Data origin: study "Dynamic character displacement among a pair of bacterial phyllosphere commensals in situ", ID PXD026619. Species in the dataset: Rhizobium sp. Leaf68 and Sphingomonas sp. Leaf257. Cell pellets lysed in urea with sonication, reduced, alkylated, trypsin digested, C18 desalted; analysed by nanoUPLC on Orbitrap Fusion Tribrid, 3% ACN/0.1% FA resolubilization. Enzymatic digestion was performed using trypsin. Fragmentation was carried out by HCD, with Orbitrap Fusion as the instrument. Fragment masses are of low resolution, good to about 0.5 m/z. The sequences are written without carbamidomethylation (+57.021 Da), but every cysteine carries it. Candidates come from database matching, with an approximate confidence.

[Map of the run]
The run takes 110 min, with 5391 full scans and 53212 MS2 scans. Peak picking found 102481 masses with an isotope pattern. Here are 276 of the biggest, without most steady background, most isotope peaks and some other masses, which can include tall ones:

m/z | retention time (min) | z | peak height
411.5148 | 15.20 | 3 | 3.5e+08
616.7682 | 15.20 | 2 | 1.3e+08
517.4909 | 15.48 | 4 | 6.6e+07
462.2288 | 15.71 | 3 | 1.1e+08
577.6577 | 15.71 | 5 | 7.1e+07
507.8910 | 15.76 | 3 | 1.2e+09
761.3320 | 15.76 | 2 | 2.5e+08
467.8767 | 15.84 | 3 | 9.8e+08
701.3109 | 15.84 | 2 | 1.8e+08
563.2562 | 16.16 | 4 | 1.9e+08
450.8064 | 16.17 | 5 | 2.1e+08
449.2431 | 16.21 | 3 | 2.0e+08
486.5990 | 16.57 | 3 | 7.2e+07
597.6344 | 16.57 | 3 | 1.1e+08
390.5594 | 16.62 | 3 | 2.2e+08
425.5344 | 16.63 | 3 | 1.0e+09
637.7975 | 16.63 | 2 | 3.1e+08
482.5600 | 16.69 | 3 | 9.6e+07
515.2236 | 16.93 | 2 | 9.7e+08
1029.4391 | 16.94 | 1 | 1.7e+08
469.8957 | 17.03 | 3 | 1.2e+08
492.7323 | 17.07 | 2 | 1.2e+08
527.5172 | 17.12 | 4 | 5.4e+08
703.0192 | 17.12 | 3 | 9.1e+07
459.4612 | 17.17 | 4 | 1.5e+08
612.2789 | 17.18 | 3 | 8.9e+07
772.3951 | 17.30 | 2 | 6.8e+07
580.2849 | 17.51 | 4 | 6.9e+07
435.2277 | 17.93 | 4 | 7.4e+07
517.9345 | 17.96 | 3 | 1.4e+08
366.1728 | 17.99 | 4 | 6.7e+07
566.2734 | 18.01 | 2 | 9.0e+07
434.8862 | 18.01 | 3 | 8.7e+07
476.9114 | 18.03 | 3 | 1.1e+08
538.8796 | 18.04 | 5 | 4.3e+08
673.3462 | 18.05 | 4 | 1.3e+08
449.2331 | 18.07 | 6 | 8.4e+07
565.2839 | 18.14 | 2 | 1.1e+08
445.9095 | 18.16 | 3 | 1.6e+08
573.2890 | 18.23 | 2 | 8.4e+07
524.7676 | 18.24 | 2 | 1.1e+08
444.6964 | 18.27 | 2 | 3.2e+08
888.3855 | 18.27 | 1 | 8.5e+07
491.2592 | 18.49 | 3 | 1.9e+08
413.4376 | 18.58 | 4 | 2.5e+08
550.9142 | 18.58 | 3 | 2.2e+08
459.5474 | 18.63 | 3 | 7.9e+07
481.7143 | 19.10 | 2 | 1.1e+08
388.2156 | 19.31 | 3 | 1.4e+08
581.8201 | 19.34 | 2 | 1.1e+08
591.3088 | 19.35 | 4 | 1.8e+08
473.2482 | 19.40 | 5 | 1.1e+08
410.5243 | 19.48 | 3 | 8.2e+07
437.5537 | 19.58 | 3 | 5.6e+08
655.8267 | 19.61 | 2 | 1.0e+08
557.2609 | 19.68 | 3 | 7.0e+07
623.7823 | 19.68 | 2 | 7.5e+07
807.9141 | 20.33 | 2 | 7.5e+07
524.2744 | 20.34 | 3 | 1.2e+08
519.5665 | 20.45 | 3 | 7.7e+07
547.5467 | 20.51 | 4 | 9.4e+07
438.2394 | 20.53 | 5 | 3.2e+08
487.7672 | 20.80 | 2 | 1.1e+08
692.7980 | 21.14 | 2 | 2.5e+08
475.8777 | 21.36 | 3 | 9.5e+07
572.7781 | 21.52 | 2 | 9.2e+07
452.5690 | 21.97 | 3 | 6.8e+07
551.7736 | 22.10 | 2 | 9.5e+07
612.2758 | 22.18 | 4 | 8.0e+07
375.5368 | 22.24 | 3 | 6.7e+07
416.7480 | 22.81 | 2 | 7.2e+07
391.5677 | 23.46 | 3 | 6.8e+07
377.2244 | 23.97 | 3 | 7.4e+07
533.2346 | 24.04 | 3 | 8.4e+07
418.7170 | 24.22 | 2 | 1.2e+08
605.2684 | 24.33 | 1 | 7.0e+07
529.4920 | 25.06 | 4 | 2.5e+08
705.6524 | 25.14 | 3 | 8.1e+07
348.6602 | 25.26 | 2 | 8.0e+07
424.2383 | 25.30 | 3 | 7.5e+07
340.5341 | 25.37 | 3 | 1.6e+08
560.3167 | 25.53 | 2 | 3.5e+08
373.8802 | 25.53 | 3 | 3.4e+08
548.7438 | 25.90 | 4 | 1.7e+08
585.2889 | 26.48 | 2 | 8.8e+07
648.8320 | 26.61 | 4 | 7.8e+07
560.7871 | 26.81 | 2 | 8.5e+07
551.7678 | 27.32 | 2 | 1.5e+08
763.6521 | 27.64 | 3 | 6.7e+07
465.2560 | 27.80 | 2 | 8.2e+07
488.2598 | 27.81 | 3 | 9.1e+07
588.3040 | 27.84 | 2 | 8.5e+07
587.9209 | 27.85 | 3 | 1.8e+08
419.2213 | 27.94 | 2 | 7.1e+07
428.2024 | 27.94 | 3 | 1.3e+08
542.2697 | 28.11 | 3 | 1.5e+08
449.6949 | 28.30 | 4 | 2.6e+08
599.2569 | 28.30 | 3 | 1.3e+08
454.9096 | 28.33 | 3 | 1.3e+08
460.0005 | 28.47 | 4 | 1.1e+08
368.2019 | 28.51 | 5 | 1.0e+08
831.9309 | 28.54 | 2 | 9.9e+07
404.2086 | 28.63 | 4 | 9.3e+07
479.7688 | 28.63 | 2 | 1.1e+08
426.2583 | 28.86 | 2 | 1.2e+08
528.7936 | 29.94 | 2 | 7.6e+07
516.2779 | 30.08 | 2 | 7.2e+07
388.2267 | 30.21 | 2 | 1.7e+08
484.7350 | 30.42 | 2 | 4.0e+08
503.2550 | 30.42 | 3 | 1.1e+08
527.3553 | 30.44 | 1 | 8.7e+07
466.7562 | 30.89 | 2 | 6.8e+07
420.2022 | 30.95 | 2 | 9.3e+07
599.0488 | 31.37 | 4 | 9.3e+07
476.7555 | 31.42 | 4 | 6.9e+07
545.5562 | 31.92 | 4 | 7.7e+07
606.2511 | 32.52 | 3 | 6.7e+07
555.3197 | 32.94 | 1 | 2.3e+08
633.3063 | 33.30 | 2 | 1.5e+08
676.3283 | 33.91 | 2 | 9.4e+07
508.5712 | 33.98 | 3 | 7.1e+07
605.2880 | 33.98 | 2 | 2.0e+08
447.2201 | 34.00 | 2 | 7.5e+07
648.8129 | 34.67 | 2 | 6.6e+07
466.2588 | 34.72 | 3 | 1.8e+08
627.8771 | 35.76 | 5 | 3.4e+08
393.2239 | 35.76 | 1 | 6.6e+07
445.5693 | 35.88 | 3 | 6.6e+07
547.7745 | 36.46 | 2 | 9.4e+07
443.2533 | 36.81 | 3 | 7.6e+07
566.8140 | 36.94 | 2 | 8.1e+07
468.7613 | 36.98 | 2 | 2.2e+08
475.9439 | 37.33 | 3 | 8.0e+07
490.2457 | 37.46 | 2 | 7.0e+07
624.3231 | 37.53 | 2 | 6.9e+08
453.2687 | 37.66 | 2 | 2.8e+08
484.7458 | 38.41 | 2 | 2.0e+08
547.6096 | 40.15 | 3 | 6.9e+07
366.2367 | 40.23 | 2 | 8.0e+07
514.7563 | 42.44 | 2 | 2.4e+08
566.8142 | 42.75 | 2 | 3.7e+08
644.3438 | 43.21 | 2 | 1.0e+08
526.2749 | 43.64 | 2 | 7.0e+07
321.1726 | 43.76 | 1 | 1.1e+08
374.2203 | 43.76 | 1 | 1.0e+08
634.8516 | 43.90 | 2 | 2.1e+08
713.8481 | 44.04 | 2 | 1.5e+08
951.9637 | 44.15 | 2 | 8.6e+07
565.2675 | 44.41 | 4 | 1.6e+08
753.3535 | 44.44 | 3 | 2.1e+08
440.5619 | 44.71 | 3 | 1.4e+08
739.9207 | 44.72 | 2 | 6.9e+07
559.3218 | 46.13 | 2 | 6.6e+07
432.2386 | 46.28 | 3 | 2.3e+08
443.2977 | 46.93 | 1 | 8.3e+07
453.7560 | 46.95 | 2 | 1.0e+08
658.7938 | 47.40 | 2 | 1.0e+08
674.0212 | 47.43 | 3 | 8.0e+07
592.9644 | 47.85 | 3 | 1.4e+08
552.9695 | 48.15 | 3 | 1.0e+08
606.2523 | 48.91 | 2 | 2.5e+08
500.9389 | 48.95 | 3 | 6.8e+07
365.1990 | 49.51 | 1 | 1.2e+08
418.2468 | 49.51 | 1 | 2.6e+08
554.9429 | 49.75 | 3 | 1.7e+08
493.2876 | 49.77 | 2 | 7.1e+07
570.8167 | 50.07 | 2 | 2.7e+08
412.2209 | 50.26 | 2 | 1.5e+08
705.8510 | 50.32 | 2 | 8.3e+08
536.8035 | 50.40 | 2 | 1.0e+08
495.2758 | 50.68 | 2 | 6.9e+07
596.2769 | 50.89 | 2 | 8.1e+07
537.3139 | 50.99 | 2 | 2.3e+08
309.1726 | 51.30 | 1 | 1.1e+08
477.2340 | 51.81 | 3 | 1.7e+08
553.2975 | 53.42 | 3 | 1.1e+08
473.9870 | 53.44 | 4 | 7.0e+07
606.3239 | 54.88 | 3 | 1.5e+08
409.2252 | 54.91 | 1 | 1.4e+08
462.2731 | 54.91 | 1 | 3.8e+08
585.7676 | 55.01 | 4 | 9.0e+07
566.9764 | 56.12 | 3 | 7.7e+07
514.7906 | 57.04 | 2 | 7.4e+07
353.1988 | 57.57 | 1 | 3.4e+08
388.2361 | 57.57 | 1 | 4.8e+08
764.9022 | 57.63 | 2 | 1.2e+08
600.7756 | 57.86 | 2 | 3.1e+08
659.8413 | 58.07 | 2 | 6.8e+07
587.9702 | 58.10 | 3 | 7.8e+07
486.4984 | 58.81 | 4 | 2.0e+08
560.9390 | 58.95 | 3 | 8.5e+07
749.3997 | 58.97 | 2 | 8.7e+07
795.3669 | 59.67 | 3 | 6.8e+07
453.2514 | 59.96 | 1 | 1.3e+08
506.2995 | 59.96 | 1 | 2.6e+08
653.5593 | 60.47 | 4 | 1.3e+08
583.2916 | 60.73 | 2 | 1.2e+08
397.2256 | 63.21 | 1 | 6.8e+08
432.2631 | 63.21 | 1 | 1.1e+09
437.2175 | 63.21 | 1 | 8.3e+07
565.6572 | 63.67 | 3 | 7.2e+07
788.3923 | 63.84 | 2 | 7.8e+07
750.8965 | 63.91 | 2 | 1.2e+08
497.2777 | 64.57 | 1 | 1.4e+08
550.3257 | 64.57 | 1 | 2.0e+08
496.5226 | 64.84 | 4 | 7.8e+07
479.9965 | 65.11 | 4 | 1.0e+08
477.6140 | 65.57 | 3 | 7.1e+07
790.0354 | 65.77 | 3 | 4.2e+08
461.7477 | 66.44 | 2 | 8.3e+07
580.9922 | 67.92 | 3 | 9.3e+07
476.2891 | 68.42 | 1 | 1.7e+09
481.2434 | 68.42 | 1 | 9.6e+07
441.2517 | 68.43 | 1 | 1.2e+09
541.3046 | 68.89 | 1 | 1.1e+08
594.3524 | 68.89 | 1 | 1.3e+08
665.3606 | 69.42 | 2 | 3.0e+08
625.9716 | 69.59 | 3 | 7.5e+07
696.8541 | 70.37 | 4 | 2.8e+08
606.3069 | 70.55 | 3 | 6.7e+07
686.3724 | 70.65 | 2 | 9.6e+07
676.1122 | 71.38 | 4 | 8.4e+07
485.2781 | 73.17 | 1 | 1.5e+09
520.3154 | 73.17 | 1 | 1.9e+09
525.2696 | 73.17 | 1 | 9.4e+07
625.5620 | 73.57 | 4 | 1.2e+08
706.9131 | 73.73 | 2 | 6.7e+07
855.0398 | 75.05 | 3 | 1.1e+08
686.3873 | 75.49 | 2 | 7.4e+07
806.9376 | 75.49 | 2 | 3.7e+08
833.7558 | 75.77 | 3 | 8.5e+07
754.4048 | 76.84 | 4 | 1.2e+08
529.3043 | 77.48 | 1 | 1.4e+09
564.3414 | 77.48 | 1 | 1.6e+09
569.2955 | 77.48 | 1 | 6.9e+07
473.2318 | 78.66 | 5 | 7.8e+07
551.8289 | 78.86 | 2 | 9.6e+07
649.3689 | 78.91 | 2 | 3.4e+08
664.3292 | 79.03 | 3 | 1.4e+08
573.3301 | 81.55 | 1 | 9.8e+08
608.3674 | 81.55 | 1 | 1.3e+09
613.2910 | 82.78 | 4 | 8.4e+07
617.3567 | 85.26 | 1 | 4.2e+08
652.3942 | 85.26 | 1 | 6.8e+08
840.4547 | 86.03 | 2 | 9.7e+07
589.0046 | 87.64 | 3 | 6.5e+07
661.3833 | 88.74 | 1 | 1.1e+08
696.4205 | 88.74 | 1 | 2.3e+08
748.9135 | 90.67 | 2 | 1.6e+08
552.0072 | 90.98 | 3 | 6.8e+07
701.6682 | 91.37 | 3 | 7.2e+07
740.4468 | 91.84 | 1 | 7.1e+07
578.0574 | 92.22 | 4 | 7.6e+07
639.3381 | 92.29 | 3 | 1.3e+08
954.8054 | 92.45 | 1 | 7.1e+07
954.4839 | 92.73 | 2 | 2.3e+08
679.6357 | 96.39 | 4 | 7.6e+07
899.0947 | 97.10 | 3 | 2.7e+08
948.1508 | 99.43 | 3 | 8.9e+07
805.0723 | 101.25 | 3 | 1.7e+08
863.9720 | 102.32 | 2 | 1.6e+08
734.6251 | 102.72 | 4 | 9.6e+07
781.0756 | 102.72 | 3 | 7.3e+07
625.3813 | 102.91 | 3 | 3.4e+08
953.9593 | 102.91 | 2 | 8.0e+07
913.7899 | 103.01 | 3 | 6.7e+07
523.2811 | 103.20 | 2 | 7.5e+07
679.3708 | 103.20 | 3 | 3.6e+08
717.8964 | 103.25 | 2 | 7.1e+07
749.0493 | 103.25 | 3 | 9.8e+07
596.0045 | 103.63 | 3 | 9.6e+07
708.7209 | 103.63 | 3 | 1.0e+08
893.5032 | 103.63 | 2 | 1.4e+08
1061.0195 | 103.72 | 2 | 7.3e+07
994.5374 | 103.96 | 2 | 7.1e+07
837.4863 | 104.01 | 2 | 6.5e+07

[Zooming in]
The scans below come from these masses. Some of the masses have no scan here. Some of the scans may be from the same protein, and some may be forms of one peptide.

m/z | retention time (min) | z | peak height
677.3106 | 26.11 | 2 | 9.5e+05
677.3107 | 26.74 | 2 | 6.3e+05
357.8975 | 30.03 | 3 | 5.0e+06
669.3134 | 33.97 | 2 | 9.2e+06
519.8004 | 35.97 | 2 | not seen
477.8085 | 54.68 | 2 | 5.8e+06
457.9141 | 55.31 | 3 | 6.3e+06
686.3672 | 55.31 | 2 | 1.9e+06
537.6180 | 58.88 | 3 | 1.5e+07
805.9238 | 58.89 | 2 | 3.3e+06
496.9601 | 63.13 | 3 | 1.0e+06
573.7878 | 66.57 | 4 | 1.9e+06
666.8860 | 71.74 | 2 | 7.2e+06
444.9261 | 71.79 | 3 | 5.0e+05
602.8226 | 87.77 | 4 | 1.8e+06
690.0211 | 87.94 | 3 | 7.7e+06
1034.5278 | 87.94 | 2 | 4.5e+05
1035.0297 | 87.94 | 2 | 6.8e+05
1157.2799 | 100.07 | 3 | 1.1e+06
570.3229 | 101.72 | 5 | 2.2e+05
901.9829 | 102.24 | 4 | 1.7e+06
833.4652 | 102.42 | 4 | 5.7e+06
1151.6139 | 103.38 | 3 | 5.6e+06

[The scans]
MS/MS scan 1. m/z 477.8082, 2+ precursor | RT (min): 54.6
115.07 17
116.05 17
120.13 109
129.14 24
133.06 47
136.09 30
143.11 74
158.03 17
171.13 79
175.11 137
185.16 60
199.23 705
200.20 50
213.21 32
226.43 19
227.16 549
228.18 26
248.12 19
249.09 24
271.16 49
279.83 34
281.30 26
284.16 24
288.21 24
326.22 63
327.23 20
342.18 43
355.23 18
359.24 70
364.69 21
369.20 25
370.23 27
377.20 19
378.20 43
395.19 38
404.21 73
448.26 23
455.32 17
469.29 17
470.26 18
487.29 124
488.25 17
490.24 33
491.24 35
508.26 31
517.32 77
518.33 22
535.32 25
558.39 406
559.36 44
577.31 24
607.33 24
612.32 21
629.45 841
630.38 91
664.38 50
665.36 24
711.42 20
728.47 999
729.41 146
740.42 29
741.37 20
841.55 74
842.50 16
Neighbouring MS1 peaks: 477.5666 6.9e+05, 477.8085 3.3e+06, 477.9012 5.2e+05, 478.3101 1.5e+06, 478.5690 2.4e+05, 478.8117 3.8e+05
Likeliest peptide: LLVAAQALR, probability 0.99
Source protein: Carbamoyl phosphate synthase large chain (carB, A0A147J9B3, Sphingomonas sanguinis)
Peak labels: [(728.47, "y7"), (629.45, "y6"), (199.23, "a2"), (227.16, "b2"), (558.39, "y5"), (729.41, "y7 13C"), (175.11, "y1"), (487.29, "y4"), (630.38, "y6 13C"), (841.55, "y8"), (359.24, "y3"), (326.22, "b3"), (271.16, "y2-NH3"), (559.36, "y5 13C"), (342.18, "y3-NH3"), (288.21, "y2"), (364.69, "y7++"), (612.32, "y6-NH3"), (488.25, "y4 13C"), (842.50, "y8 13C")]

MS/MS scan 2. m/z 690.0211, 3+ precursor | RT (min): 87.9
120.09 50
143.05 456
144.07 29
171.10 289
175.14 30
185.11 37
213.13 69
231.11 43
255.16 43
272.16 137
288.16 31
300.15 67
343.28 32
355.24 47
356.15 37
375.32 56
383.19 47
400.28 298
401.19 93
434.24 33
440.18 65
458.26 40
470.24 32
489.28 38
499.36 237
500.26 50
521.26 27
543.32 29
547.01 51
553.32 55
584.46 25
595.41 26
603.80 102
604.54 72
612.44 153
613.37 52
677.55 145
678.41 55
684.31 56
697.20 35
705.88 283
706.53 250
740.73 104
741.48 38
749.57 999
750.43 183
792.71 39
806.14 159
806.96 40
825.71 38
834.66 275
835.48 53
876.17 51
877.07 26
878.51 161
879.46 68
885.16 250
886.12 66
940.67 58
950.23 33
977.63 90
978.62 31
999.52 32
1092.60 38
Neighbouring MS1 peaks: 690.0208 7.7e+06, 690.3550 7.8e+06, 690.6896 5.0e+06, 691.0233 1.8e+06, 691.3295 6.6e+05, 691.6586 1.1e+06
Likeliest peptide: GLETGLSGFNDVEHLVGAPR, probability 0.99
Source protein: Carbamoyl phosphate synthase large chain (carB, A0A147J9B3, Sphingomonas sanguinis)
Peak labels: [(749.57, "y7 or y14++"), (143.05, "a2"), (400.28, "y4"), (171.10, "b2"), (705.88, "y13++"), (834.66, "y16++"), (885.16, "y17++"), (499.36, "y5"), (878.51, "y8"), (806.14, "y15++"), (612.44, "y6"), (677.55, "y12++"), (272.16, "y2"), (603.80, "y11++"), (977.63, "y9"), (879.46, "y8 13C"), (300.15, "b3"), (375.32, "y7++"), (553.32, "b6-H2O"), (613.37, "y6 13C"), (547.01, "y10++"), (120.09, "Imm-F"), (500.26, "y5 13C"), (255.16, "y2-NH3"), (458.26, "b5"), (1092.60, "y10"), (343.28, "y3"), (978.62, "y9 13C"), (175.14, "y1"), (543.32, "a6")]

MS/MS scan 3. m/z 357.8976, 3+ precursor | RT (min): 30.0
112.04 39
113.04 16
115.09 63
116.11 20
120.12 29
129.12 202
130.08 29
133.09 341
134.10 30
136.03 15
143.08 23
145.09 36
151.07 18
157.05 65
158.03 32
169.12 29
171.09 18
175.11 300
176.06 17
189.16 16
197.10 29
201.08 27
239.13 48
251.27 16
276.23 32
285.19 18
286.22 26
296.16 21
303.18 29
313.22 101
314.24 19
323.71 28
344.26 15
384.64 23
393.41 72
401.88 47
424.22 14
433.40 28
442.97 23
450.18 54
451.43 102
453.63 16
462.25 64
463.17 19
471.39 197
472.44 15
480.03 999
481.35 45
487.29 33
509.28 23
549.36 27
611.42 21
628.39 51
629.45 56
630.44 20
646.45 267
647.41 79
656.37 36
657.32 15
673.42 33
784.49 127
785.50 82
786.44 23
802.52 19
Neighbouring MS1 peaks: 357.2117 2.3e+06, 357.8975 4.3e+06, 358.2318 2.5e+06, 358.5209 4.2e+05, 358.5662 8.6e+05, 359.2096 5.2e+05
Likeliest peptide: LGVRPVFKR, probability 0.99
Source protein: Carbamoyl phosphate synthase large chain (carB, A0A147J9B3, Sphingomonas sanguinis)
Peak labels: [(480.03, "y8++"), (175.11, "y1"), (646.45, "y5"), (471.39, "y8-NH3++"), (451.43, "y7++"), (647.41, "y5 13C"), (450.18, "y3"), (401.88, "y6++"), (120.12, "Imm-F"), (303.18, "y2"), (323.71, "y5++"), (549.36, "y4"), (286.22, "y2-NH3"), (143.08, "a2"), (802.52, "y6")]

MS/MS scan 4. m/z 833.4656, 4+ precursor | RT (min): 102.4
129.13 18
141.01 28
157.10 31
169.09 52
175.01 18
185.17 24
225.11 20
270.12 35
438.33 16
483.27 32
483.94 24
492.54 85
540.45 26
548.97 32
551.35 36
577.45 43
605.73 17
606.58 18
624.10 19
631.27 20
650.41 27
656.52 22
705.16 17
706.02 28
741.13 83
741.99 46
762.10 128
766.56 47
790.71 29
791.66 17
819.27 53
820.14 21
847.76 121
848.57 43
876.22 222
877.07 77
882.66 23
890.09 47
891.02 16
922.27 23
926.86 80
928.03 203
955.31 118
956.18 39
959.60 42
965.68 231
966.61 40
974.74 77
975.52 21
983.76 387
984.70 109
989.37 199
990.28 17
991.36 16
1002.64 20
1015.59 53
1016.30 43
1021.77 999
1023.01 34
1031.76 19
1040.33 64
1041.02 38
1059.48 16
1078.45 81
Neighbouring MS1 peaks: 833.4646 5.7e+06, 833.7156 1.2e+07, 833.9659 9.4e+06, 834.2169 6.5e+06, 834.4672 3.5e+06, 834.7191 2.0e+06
Likeliest peptide: VGLPAIIRPSFTLGGTGGGVAYNREEFIAIVR, probability 0.99
Source protein: Carbamoyl phosphate synthase large chain (carB, A0A147J9B3, Sphingomonas sanguinis)
Peak labels: [(983.76, "y19++"), (965.68, "y27+++"), (876.22, "y16++"), (989.37, "y28+++"), (955.31, "y18++"), (1040.33, "y20++"), (551.35, "b6"), (270.12, "b3")]

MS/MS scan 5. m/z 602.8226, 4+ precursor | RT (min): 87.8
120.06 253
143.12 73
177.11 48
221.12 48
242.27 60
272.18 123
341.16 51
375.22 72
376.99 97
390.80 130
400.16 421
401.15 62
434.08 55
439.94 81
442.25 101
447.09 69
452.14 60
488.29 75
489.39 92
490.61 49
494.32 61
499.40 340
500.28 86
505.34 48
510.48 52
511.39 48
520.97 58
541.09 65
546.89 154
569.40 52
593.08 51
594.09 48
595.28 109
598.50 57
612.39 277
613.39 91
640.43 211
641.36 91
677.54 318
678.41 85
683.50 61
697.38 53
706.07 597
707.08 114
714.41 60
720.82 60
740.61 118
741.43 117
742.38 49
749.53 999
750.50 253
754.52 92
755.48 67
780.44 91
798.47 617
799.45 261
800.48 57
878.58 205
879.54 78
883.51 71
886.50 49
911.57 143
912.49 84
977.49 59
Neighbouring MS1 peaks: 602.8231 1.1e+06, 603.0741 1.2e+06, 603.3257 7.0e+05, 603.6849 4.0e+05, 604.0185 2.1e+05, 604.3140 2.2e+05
Compared with scan 2, this peptide measures about 340.22 Da heavier. Shared peaks include that scan's y5, y6, y7++, y8, y9, y10++, y12++ and y13++. Moved by the same mass: scan 2's b3 to 640.43 (b6 here), b5 to 798.47 (b8 here).
Likeliest peptide: ALRGLETGLSGFNDVEHLVGAPR, probability 0.99
Source protein: Carbamoyl phosphate synthase large chain (carB, A0A147J9B3, Sphingomonas sanguinis)
Peak labels: [(749.53, "y7 or y14++"), (798.47, "b8"), (706.07, "y13++"), (400.16, "y4"), (499.40, "y5"), (677.54, "y12++"), (612.39, "y6"), (799.45, "b8 13C"), (120.06, "Imm-F"), (640.43, "b6"), (878.58, "y8"), (546.89, "y10++"), (911.57, "b9"), (272.18, "y2"), (740.61, "y14-H2O++"), (489.39, "y9++"), (613.39, "y6 13C"), (641.36, "b6 13C"), (780.44, "b8-H2O"), (500.28, "y5 13C"), (912.49, "b9 13C"), (439.94, "y8++"), (879.54, "y8 13C"), (375.22, "y7++"), (401.15, "y4 13C"), (494.32, "b5-NH3"), (977.49, "y9"), (341.16, "b3")]

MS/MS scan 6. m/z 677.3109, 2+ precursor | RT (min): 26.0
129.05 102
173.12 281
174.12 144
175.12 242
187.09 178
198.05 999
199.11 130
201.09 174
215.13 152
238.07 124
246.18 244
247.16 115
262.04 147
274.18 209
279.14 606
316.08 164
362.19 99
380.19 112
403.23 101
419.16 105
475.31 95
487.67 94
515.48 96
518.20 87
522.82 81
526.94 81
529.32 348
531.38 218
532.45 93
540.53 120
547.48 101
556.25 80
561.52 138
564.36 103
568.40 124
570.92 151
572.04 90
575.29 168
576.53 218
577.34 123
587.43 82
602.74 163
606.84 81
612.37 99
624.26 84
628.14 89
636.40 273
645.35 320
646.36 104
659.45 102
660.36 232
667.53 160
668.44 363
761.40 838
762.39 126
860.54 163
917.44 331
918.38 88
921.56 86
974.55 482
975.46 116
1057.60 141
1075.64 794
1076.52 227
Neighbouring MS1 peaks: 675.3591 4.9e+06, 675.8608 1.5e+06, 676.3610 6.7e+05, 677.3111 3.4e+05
Likeliest peptide: MM(ox)TGGVTEQEVR, probability 0.80; else M(ox)MTGGVTEQEVR, probability 0.20
The site of the modification is ambiguous.
Source protein: Carbamoyl phosphate synthase large chain (carB, A0A147J9B3, Sphingomonas sanguinis)
Peak labels (first sequence): [(761.40, "y6"), (1075.64, "y10"), (279.14, "b2"), (974.55, "y9"), (668.44, "parent-H2O++"), (529.32, "y10-H2O++"), (917.44, "y8"), (175.12, "y1"), (660.36, "y5"), (1076.52, "y10 13C"), (531.38, "y4"), (274.18, "y2"), (575.29, "b6-H2O"), (860.54, "y7"), (1057.60, "y10-H2O"), (762.39, "y6 13C"), (975.46, "y9 13C"), (380.19, "b3"), (419.16, "b4-H2O"), (403.23, "y3"), (362.19, "b3-H2O"), (532.45, "y4 13C"), (918.38, "y8 13C")]

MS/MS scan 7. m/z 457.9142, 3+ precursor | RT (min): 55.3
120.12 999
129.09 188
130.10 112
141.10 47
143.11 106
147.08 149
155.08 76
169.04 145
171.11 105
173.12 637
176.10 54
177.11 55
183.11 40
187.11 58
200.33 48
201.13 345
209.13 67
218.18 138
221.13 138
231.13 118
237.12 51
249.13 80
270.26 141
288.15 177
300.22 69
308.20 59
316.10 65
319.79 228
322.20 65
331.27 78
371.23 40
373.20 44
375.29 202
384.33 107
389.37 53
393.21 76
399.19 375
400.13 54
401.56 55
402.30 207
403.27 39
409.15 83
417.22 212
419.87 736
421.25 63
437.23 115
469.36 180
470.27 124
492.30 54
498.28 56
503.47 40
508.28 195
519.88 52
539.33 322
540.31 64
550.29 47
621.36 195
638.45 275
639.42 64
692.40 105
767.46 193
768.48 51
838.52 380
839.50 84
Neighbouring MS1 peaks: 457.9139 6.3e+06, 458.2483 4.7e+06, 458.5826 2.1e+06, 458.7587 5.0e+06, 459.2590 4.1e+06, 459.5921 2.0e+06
Likeliest peptide: EGFTVAEVHAIAK, probability 0.99
Source protein: Carbamoyl phosphate synthase large chain (carB, A0A147J9B3, Sphingomonas sanguinis)
Peak labels: [(120.12, "Imm-F"), (419.87, "y8++"), (838.52, "y8"), (201.13, "y2-NH3"), (539.33, "y5"), (638.45, "y6"), (319.79, "y6++"), (417.22, "b4-H2O or b8++"), (402.30, "y4"), (375.29, "y7-H2O++"), (767.46, "y7"), (129.09, "y1-H2O"), (469.36, "y9++"), (147.08, "y1"), (169.04, "b2-H2O"), (270.26, "y5++"), (218.18, "y2"), (384.33, "y7++ or y4-H2O"), (839.50, "y8 13C"), (331.27, "y3"), (316.10, "b3-H2O"), (540.31, "y5 13C"), (639.42, "y6 13C"), (187.11, "b2"), (519.88, "y10++"), (768.48, "y7 13C"), (403.27, "y4 13C")]

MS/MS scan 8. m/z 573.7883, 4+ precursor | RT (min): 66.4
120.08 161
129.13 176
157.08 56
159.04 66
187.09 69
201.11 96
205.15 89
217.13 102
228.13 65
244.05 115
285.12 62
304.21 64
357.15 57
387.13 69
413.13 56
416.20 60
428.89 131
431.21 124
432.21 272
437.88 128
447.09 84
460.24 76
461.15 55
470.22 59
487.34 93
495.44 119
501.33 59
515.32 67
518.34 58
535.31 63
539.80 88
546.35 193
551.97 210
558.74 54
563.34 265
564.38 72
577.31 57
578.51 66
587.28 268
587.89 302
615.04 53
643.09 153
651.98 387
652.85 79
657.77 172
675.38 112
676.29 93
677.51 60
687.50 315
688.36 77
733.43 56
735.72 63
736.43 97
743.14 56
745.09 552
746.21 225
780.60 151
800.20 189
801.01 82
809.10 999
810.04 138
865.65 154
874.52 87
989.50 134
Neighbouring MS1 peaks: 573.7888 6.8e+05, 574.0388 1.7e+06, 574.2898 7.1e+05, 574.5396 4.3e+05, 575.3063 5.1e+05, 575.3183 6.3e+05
Likeliest peptide: FGVQMIGADAEAIDKAEDRQK, probability 0.99
Source protein: Carbamoyl phosphate synthase large chain (carB, A0A147J9B3, Sphingomonas sanguinis)
Peak labels: [(809.10, "y15++"), (745.09, "y13++"), (651.98, "y11++"), (687.50, "y12++"), (432.21, "b4"), (563.34, "b5"), (546.35, "y4"), (129.13, "y1-H2O"), (120.08, "Imm-F"), (865.65, "y16++"), (780.60, "y14++"), (989.50, "y8"), (437.88, "y7++"), (431.21, "y3"), (675.38, "y5"), (205.15, "b2"), (539.80, "y15+++"), (874.52, "y7"), (564.38, "b5 13C"), (187.09, "b2-H2O"), (304.21, "b3"), (535.31, "a5"), (733.43, "b7")]

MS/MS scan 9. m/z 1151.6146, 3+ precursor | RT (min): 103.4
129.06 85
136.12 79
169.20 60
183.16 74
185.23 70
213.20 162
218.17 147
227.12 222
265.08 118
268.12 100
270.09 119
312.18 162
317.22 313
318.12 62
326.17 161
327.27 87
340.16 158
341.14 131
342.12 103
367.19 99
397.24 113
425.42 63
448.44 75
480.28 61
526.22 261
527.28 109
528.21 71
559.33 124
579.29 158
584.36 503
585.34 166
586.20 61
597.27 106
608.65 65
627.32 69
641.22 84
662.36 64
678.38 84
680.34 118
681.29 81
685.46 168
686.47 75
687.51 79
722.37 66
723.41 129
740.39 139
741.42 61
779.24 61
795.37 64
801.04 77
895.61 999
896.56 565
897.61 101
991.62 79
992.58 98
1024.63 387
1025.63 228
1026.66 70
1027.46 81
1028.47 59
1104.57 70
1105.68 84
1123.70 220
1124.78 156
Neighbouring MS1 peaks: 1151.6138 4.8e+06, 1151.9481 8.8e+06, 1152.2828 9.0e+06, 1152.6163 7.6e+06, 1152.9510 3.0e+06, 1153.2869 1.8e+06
Likeliest peptide: IVLVNSNPATIMTDPELADATYVEPITPAVVAK, probability 0.90
Source protein: Carbamoyl phosphate synthase large chain (carB, A0A147J9B3, Sphingomonas sanguinis)
Peak labels: [(895.61, "y9"), (896.56, "y9 13C"), (584.36, "y6"), (1024.63, "y10"), (317.22, "y3"), (1025.63, "y10 13C"), (1123.70, "y11"), (685.46, "y7"), (585.34, "y6 13C"), (213.20, "b2"), (326.17, "b3"), (1124.78, "y11 13C"), (218.17, "y2"), (740.39, "b7"), (723.41, "b7-NH3"), (992.58, "y19++ or b10-NH3"), (129.06, "y1-H2O"), (1105.68, "b11-NH3 or y11-H2O"), (136.12, "Imm-Y"), (991.62, "b10-H2O"), (686.47, "y7 13C"), (448.44, "y9++"), (1104.57, "b11-H2O"), (185.23, "a2"), (722.37, "b7-H2O"), (425.42, "b4"), (741.42, "b7 13C")]

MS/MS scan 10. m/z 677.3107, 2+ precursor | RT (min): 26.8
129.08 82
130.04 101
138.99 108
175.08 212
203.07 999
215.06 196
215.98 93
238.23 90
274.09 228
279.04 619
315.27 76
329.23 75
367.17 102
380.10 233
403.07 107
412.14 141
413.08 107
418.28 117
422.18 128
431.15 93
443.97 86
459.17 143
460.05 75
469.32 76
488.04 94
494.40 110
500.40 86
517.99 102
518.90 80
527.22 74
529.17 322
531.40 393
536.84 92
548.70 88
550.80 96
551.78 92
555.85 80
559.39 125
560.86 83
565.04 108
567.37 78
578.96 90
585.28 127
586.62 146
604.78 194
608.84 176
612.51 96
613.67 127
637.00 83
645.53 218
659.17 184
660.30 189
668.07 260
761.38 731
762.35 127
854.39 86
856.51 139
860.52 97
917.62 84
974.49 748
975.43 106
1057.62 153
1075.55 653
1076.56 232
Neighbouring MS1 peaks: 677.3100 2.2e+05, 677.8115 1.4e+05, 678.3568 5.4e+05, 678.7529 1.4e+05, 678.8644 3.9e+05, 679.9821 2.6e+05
Likeliest peptide: M(ox)MTGGVTEQEVR, probability 0.65; else MM(ox)TGGVTEQEVR, probability 0.30
The site of the modification is ambiguous.
Source protein: Carbamoyl phosphate synthase large chain (carB, A0A147J9B3, Sphingomonas sanguinis)
Peak labels (first sequence): [(974.49, "y9"), (761.38, "y6"), (1075.55, "y10"), (279.04, "b2"), (531.40, "y4"), (380.10, "b3"), (1076.56, "y10 13C"), (274.09, "y2"), (175.08, "y1"), (660.30, "y5"), (459.17, "y8++"), (762.35, "y6 13C"), (403.07, "y3"), (975.43, "y9 13C"), (860.52, "y7")]

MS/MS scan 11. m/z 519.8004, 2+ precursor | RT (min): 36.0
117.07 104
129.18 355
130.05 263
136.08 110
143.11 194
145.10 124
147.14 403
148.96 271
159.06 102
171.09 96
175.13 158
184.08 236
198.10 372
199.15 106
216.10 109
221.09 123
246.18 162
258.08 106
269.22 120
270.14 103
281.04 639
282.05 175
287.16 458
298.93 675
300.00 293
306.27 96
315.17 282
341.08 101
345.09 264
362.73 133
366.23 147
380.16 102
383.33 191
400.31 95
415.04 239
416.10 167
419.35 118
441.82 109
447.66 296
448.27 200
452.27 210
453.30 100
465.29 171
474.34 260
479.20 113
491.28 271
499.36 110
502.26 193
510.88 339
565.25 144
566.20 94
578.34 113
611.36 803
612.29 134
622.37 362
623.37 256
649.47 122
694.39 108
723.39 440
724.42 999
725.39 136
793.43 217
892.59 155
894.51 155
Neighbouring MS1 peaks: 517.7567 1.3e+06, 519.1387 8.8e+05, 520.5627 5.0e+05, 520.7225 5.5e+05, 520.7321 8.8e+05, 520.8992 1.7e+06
Likeliest peptide: GSGLIHEVVK, probability 0.99
Source protein: Carbamoyl phosphate synthase large chain (carB, A0A147J9B3, Sphingomonas sanguinis)
Peak labels: [(724.42, "y6"), (611.36, "y5"), (287.16, "a4"), (147.14, "y1"), (129.18, "y1-H2O"), (510.88, "parent-H2O++"), (315.17, "b4"), (491.28, "y9++"), (474.34, "y4"), (184.08, "b3-H2O"), (793.43, "b8"), (246.18, "y2"), (892.59, "b9"), (894.51, "y8"), (565.25, "b6"), (725.39, "y6 13C"), (612.29, "y5 13C"), (362.73, "y6++"), (145.10, "b2"), (419.35, "y7++"), (694.39, "b7"), (117.07, "a2"), (306.27, "y5++")]

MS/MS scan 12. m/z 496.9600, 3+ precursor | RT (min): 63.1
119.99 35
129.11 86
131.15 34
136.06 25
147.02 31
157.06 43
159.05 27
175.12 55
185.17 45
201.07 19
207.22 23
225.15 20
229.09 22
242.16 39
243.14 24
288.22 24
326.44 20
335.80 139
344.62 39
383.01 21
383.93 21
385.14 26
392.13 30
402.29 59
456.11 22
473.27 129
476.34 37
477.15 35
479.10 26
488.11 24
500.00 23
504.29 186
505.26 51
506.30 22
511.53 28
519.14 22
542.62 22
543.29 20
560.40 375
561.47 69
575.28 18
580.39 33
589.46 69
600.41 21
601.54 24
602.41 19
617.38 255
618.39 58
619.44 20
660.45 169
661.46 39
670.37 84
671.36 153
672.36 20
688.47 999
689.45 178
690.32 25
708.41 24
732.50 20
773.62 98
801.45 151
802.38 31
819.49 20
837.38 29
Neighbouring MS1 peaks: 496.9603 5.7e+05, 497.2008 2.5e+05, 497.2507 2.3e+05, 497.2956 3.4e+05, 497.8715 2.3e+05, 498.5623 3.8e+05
Likeliest peptide: RLAYLALQSANLR, probability 0.99
Source protein: Carbamoyl phosphate synthase large chain (carB, A0A147J9B3, Sphingomonas sanguinis)
Peak labels: [(688.47, "b6 or y6"), (560.40, "y5"), (617.38, "b5"), (504.29, "b4"), (660.45, "a6"), (671.36, "y6-NH3 or b6-NH3"), (801.45, "y7 or b7"), (335.80, "b6-H2O++ or y6-H2O++"), (473.27, "y4"), (129.11, "a1"), (670.37, "b6-H2O or y6-H2O"), (561.47, "y5 13C"), (402.29, "y3"), (618.39, "b5 13C"), (175.12, "y1"), (505.26, "b4 13C"), (242.16, "a2"), (136.06, "Imm-Y"), (288.22, "y2")]

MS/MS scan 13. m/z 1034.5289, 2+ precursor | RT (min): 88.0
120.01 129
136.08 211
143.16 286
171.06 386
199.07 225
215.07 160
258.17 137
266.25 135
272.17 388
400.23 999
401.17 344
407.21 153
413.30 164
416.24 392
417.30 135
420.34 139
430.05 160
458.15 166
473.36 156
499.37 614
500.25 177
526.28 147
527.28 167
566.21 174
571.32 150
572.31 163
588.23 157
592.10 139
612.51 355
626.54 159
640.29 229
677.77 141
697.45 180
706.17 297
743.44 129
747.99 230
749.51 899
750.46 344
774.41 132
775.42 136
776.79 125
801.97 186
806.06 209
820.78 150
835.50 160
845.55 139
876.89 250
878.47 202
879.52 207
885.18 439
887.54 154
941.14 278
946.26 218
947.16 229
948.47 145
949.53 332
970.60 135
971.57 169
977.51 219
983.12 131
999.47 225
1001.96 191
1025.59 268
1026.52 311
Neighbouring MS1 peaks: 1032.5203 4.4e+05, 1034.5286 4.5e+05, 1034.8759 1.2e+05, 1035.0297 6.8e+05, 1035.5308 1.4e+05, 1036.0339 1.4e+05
The same neutral mass as scan 2, at another charge and at about the same time. Shared peaks include scan 2's b5, y4, y5, y6, y8, y9, y15++ and y17++.
Likeliest peptide: GLETGLSGFNDVEHLVGAPR, probability 0.99
Source protein: Carbamoyl phosphate synthase large chain (carB, A0A147J9B3, Sphingomonas sanguinis)
Peak labels: [(400.23, "y4"), (749.51, "y7 or y14++"), (499.37, "y5"), (885.18, "y17++"), (272.17, "y2 or a3"), (171.06, "b2"), (612.51, "y6"), (949.53, "y18++"), (143.16, "a2"), (1025.59, "parent-H2O++"), (640.29, "b7-H2O"), (977.51, "y9"), (806.06, "y15++"), (878.47, "y8"), (697.45, "b8-H2O"), (500.25, "y5 13C"), (458.15, "b5"), (571.32, "b6"), (948.47, "a10"), (120.01, "Imm-F")]

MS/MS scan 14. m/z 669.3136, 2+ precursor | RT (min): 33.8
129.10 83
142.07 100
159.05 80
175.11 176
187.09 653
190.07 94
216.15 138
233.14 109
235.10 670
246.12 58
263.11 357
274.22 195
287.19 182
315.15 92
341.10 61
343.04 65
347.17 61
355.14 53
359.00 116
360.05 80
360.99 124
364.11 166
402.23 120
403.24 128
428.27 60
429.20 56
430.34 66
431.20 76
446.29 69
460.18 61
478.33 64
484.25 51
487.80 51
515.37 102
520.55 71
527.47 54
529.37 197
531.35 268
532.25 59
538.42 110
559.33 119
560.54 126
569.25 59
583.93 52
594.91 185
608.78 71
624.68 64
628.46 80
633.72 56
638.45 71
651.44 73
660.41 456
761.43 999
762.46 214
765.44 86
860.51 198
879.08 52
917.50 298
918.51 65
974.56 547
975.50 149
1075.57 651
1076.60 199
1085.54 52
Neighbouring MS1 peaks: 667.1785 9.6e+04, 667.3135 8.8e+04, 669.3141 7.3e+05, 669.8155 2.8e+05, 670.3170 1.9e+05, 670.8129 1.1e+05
Likeliest peptide: MMTGGVTEQEVR, probability 0.99
Source protein: Carbamoyl phosphate synthase large chain (carB, A0A147J9B3, Sphingomonas sanguinis)
Peak labels: [(761.43, "y6"), (235.10, "a2"), (1075.57, "y10"), (974.56, "y9"), (263.11, "b2"), (917.50, "y8"), (531.35, "y4"), (762.46, "y6 13C"), (1076.60, "y10 13C"), (860.51, "y7"), (529.37, "y10-H2O++"), (274.22, "y2"), (594.91, "y11-H2O++"), (175.11, "y1"), (364.11, "b3"), (975.50, "y9 13C"), (403.24, "y3"), (559.33, "b6-H2O"), (538.42, "y10++"), (478.33, "b5"), (460.18, "b5-H2O"), (347.17, "b3-NH3"), (532.25, "y4 13C"), (246.12, "b2-NH3"), (487.80, "y9++")]

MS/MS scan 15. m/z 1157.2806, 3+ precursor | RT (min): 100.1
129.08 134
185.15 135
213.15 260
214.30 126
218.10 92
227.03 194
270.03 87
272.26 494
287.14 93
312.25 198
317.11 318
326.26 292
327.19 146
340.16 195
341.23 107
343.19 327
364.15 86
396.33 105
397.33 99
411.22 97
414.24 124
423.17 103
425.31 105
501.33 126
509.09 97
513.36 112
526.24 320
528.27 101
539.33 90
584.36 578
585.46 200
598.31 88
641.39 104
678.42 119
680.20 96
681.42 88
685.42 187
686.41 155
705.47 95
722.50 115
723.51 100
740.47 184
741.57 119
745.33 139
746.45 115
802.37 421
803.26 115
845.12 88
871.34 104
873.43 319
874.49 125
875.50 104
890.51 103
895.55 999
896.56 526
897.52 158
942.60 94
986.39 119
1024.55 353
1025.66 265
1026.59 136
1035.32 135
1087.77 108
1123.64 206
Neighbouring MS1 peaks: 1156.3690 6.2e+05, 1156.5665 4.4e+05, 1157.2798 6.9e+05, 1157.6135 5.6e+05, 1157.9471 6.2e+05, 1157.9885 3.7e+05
Likeliest peptide: IVLVNSNPATIM(ox)TDPELADATYVEPITPAVVAK isolated at M+1, probability 0.90
Source protein: Carbamoyl phosphate synthase large chain (carB, A0A147J9B3, Sphingomonas sanguinis)
Peak labels: [(895.55, "y9"), (584.36, "y6"), (896.56, "y9 13C"), (1024.55, "y10"), (343.19, "y7++"), (317.11, "y3"), (326.26, "b3"), (1025.66, "y10 13C"), (213.15, "b2"), (1123.64, "y11"), (585.46, "y6 13C"), (685.42, "y7"), (740.47, "b7"), (185.15, "a2"), (129.08, "y1-H2O"), (425.31, "b4"), (890.51, "b9-H2O"), (218.10, "y2"), (539.33, "b5")]

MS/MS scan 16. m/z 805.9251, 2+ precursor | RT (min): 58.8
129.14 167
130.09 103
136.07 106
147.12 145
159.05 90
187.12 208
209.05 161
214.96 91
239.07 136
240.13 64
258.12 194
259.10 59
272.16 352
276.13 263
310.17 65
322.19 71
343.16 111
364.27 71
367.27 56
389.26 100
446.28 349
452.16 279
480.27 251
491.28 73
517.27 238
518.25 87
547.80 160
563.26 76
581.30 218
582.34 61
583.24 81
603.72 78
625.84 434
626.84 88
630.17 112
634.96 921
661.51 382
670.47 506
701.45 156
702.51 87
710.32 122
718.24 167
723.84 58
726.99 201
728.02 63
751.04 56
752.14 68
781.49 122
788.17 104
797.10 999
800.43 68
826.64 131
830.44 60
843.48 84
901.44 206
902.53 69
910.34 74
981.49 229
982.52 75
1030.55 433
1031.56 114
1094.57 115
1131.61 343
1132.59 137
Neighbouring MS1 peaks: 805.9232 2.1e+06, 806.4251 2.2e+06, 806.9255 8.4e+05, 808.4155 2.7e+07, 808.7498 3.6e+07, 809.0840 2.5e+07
Likeliest peptide: SAIAHTEAEALAGLEK, probability 0.99
Source protein: Carbamoyl phosphate synthase large chain (carB, A0A147J9B3, Sphingomonas sanguinis)
Peak labels: [(797.10, "parent-H2O++"), (634.96, "y12++"), (670.47, "y13++"), (625.84, "y12-H2O++"), (1030.55, "y10"), (661.51, "y13-H2O++"), (272.16, "b3"), (446.28, "y4"), (1131.61, "y11"), (276.13, "y2"), (480.27, "b5"), (517.27, "y5"), (981.49, "b10"), (581.30, "b6"), (901.44, "y9"), (726.99, "y14++"), (258.12, "y2-H2O"), (129.14, "y1-H2O"), (547.80, "b11++"), (701.45, "y7"), (147.12, "y1"), (1132.59, "y11 13C"), (710.32, "b7"), (781.49, "b8"), (1094.57, "b11"), (1031.56, "y10 13C"), (343.16, "b4"), (389.26, "y3"), (159.05, "b2"), (702.51, "y7 13C"), (518.25, "y5 13C"), (563.26, "b6-H2O"), (982.52, "b10 13C"), (910.34, "b9"), (491.28, "b10++"), (902.53, "y9 13C"), (582.34, "b6 13C"), (830.44, "y8")]

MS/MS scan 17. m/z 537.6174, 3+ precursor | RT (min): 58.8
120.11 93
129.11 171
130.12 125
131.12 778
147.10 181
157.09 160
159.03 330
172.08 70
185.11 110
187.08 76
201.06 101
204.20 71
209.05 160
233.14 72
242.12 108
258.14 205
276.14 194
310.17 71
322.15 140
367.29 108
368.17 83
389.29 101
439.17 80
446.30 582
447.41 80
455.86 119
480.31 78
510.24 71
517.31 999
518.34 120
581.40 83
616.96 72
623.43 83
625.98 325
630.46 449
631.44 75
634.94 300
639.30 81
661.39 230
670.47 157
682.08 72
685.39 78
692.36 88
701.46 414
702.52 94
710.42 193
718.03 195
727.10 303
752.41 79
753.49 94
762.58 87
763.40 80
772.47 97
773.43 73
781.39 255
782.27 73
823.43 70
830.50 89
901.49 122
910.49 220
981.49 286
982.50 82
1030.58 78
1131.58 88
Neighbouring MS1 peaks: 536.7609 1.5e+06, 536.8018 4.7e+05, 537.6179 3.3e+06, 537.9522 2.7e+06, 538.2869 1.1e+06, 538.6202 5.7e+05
Same neutral mass as scan 16, at another charge and at about the same time. Recurring here: that scan's y7, y8, y9, y10, y11, y12++, y13++ and y14++.
Likeliest peptide: SAIAHTEAEALAGLEK, probability 0.99
Source protein: Carbamoyl phosphate synthase large chain (carB, A0A147J9B3, Sphingomonas sanguinis)
Peak labels: [(517.31, "y5"), (131.12, "a2"), (446.30, "y4"), (630.46, "y6"), (701.46, "y7"), (159.03, "b2"), (625.98, "y12-H2O++"), (727.10, "y14++"), (634.94, "y12++"), (981.49, "b10"), (781.39, "b8"), (661.39, "y13-H2O++"), (910.49, "b9"), (258.14, "y2-H2O"), (718.03, "y14-H2O++"), (276.14, "y2"), (710.42, "b7"), (147.10, "y1"), (129.11, "y1-H2O"), (670.47, "y13++"), (901.49, "y9"), (518.34, "y5 13C"), (455.86, "b9++"), (389.29, "y3"), (702.52, "y7 13C"), (830.50, "y8"), (692.36, "b7-H2O"), (1131.58, "y11"), (762.58, "y15++"), (581.40, "b6"), (982.50, "b10 13C"), (447.41, "y4 13C"), (480.31, "b5"), (1030.58, "y10"), (631.44, "y6 13C"), (782.27, "b8 13C"), (172.08, "b4++")]

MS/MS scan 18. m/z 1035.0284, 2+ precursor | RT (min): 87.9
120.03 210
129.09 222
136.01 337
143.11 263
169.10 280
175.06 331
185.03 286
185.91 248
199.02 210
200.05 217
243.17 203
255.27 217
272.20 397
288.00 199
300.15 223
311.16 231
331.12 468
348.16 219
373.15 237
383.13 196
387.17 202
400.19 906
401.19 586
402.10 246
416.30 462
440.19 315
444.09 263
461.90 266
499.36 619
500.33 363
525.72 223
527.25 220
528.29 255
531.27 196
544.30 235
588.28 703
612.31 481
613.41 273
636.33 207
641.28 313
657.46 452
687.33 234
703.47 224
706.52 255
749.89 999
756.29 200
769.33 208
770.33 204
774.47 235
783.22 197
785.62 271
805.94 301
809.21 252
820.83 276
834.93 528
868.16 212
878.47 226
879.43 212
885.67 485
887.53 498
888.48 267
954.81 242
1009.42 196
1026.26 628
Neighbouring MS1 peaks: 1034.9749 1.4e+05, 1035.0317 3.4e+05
Likeliest peptide: GLETGLSGFNDVEHLVGAPR isolated at M+1, probability 0.95
Source protein: Carbamoyl phosphate synthase large chain (carB, A0A147J9B3, Sphingomonas sanguinis)
Peak labels: [(400.19, "y4"), (499.36, "y5"), (612.31, "y6"), (272.20, "y2"), (175.06, "y1"), (440.19, "b5-H2O"), (805.94, "y15++"), (143.11, "a2"), (373.15, "a4"), (687.33, "a8"), (878.47, "y8"), (300.15, "b3"), (120.03, "Imm-F"), (383.13, "b4-H2O")]

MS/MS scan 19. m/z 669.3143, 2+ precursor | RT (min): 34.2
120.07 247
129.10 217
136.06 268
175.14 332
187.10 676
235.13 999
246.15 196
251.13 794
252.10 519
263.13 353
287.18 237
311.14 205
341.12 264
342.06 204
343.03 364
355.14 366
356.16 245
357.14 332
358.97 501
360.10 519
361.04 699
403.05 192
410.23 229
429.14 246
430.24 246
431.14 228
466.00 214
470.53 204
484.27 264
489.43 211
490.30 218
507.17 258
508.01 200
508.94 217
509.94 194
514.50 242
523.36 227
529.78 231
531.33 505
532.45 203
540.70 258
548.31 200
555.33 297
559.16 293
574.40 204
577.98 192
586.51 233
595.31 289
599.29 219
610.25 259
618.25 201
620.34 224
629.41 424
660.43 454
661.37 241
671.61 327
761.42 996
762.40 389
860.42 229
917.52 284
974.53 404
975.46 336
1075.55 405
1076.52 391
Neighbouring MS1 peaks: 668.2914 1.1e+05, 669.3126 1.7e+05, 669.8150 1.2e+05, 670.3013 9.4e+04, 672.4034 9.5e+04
Same precursor as scan 14 and at about the same time. Shared peaks include scan 14's b2, y1, y4, y6, y7, y8, y9 and y10.
Likeliest peptide: MMTGGVTEQEVR, probability 0.99
Source protein: Carbamoyl phosphate synthase large chain (carB, A0A147J9B3, Sphingomonas sanguinis)
Peak labels: [(235.13, "a2"), (761.42, "y6"), (531.33, "y4"), (1075.55, "y10"), (974.53, "y9"), (762.40, "y6 13C"), (263.13, "b2"), (175.14, "y1"), (917.52, "y8"), (860.42, "y7"), (532.45, "y4 13C")]

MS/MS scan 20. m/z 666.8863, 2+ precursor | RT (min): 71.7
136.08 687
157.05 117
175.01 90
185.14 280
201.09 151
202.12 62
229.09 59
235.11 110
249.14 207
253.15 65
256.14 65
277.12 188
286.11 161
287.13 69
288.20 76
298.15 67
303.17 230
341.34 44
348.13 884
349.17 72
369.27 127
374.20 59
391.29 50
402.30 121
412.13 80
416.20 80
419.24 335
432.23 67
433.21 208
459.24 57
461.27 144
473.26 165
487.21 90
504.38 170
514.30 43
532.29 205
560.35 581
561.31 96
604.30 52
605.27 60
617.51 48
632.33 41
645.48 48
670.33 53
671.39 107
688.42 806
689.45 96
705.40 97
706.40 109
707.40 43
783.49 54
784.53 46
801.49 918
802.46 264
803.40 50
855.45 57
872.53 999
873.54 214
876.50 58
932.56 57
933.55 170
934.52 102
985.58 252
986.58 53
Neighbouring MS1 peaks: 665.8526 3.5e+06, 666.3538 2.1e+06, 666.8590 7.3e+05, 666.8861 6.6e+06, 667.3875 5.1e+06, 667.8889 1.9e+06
Against scan 12, this peptide measures about 156.10 Da lighter. Shared peaks include that scan's y1, y2, y3, y4 and y5. Shifted by that mass: that scan's b4 to 348.13 (b3 here), b5 to 461.27 (b4 here).
Likeliest peptide: LAYLALQSANLR, probability 0.99
Source protein: Carbamoyl phosphate synthase large chain (carB, A0A147J9B3, Sphingomonas sanguinis)
Peak labels: [(872.53, "y8"), (801.49, "y7"), (348.13, "b3"), (688.42, "y6"), (136.08, "Imm-Y"), (560.35, "y5"), (185.14, "b2"), (802.46, "y7 13C"), (985.58, "y9"), (873.54, "y8 13C"), (433.21, "a4"), (532.29, "b5"), (504.38, "a5"), (473.26, "y4"), (461.27, "b4"), (402.30, "y3"), (157.05, "a2 or y1-H2O"), (671.39, "y6-NH3"), (689.45, "y6 13C"), (561.31, "y5 13C"), (175.01, "y1"), (288.20, "y2"), (855.45, "y8-NH3"), (783.49, "y7-H2O"), (670.33, "y6-H2O"), (986.58, "y9 13C"), (645.48, "b6"), (514.30, "b5-H2O")]

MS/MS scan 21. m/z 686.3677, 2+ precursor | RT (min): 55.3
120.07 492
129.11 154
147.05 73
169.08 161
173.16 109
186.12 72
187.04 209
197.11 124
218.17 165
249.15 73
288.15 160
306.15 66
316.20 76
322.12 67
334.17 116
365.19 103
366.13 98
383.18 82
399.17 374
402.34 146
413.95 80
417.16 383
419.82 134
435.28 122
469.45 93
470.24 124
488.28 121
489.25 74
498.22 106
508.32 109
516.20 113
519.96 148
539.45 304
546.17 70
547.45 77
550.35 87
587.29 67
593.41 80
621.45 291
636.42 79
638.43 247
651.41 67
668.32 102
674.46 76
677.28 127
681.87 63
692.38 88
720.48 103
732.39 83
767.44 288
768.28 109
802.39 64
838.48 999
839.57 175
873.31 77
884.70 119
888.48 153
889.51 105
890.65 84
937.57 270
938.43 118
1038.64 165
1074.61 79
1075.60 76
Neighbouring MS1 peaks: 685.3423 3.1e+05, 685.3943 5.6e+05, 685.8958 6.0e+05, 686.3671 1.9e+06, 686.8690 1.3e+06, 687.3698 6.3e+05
Same neutral mass as scan 7, at another charge and at about the same time. Recurring here: scan 7's y4, y5, y6, y7, y8, y8++, y9++ and y10++.
Likeliest peptide: EGFTVAEVHAIAK, probability 0.99
Source protein: Carbamoyl phosphate synthase large chain (carB, A0A147J9B3, Sphingomonas sanguinis)
Peak labels: [(838.48, "y8"), (120.07, "Imm-F"), (417.16, "b4-H2O"), (539.45, "y5"), (767.44, "y7"), (937.57, "y9"), (638.43, "y6"), (187.04, "b2"), (839.57, "y8 13C"), (1038.64, "y10"), (218.17, "y2"), (169.08, "b2-H2O"), (129.11, "y1-H2O"), (519.96, "y10++"), (402.34, "y4"), (419.82, "y8++"), (677.28, "parent-H2O++"), (435.28, "b4"), (938.43, "y9 13C"), (334.17, "b3"), (516.20, "b5-H2O"), (768.28, "y7 13C"), (469.45, "y9++"), (593.41, "y11++"), (316.20, "b3-H2O"), (147.05, "y1"), (587.29, "b6-H2O"), (306.15, "a3")]

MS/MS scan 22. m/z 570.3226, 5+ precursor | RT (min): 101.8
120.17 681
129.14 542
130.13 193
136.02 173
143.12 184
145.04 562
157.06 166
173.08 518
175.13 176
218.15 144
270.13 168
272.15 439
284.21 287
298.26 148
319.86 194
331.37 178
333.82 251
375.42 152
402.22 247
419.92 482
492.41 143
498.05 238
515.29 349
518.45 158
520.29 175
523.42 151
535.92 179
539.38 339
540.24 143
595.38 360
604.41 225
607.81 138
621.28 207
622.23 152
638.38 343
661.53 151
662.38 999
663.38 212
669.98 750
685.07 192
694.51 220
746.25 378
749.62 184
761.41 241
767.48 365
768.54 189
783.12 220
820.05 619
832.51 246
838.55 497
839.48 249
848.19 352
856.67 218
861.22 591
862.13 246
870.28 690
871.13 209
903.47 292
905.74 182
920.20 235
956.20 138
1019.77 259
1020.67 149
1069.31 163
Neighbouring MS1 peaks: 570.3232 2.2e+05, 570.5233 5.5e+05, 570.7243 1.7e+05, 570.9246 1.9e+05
Relative to scan 21, this peptide measures about 1475.86 Da heavier. Shared peaks include that scan's y2, y4, y5, y6, y8 and y8++.
Likeliest peptide: ATPDRLLVAAQALREGFTVAEVHAIAK, probability 0.99
Source protein: Carbamoyl phosphate synthase large chain (carB, A0A147J9B3, Sphingomonas sanguinis)
Peak labels: [(120.17, "Imm-F"), (145.04, "a2"), (129.14, "y1-H2O"), (173.08, "b2"), (838.55, "y8"), (419.92, "y8++"), (767.48, "y7 or b7"), (638.38, "y6"), (539.38, "y5"), (839.48, "y8 13C"), (402.22, "y4"), (604.41, "b12++ or b17+++"), (694.51, "y20+++ or b20+++"), (856.67, "y16++"), (319.86, "y6++"), (905.74, "b17++"), (331.37, "y3"), (270.13, "b3"), (218.15, "y2"), (540.24, "y5 13C"), (956.20, "y18++ or b18++")]

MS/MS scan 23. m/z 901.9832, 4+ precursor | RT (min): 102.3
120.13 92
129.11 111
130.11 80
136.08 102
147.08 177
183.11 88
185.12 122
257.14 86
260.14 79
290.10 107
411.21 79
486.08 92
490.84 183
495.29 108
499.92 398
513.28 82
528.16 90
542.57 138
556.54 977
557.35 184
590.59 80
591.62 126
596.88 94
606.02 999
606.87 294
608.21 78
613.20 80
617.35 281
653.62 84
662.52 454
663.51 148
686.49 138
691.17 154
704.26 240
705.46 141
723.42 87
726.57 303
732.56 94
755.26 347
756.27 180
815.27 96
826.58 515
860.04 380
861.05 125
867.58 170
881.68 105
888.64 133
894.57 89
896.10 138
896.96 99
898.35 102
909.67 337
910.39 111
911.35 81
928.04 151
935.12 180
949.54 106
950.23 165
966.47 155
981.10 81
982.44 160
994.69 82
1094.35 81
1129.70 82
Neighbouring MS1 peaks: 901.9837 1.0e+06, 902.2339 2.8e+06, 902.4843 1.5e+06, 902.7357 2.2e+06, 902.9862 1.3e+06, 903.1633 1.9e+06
Likeliest peptide: PKRTDISSILVIGAGPIVIGQACEFDYSGTQAIK, probability 0.99
Source protein: Carbamoyl phosphate synthase large chain (carB, A0A147J9B3, Sphingomonas sanguinis)
Peak labels: [(606.02, "b11++"), (556.54, "b10++"), (826.58, "b24+++"), (662.52, "b12++"), (499.92, "b9++"), (860.04, "b17++"), (755.26, "b15++"), (909.67, "b18++"), (726.57, "b14++"), (617.35, "y6"), (704.26, "y7"), (147.08, "y1"), (982.44, "y9"), (691.17, "b13++"), (705.46, "y7 13C"), (129.11, "y1-H2O"), (136.08, "Imm-Y"), (120.13, "Imm-F"), (894.57, "y16++"), (994.69, "b20++"), (1094.35, "b22++"), (260.14, "y2")]

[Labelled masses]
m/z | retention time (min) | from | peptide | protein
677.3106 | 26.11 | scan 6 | MM(ox)TGGVTEQEVR (site uncertain) | carB
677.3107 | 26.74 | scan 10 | M(ox)MTGGVTEQEVR (site uncertain) | carB
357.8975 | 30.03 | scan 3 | LGVRPVFKR | carB
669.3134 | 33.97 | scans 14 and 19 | MMTGGVTEQEVR | carB
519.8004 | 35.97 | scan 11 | GSGLIHEVVK | carB
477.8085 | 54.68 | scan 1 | LLVAAQALR | carB
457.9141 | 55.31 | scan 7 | EGFTVAEVHAIAK | carB
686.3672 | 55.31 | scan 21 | EGFTVAEVHAIAK | carB
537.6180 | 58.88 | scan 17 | SAIAHTEAEALAGLEK | carB
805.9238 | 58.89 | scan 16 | SAIAHTEAEALAGLEK | carB
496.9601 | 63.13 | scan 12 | RLAYLALQSANLR | carB
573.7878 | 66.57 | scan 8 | FGVQMIGADAEAIDKAEDRQK | carB
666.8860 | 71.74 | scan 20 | LAYLALQSANLR | carB
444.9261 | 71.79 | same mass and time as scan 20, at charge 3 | LAYLALQSANLR | carB
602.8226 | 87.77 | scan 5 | ALRGLETGLSGFNDVEHLVGAPR | carB
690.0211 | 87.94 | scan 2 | GLETGLSGFNDVEHLVGAPR | carB
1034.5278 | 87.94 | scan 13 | GLETGLSGFNDVEHLVGAPR | carB
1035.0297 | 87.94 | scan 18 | GLETGLSGFNDVEHLVGAPR isolated at M+1 | carB
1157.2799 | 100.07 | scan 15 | IVLVNSNPATIM(ox)TDPELADATYVEPITPAVVAK isolated at M+1 | carB
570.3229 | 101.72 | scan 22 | ATPDRLLVAAQALREGFTVAEVHAIAK | carB
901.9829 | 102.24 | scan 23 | PKRTDISSILVIGAGPIVIGQACEFDYSGTQAIK | carB
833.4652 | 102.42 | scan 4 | VGLPAIIRPSFTLGGTGGGVAYNREEFIAIVR | carB
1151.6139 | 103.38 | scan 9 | IVLVNSNPATIMTDPELADATYVEPITPAVVAK | carB

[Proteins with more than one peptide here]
- Scans 1, 2, 3, 4, 5, 6, 7, 8, 9, 10, 11, 12, 13, 14, 15, 16, 17, 18, 19, 20, 21, 22 and 23: 15 peptides of Carbamoyl phosphate synthase large chain (carB, A0A147J9B3, Sphingomonas sanguinis). These scans cover residues 2-35, 44-76, 111-131, 146-193, 397-419, 429-455, 498-510, 519-540 and 546-554 of its 1110 residues.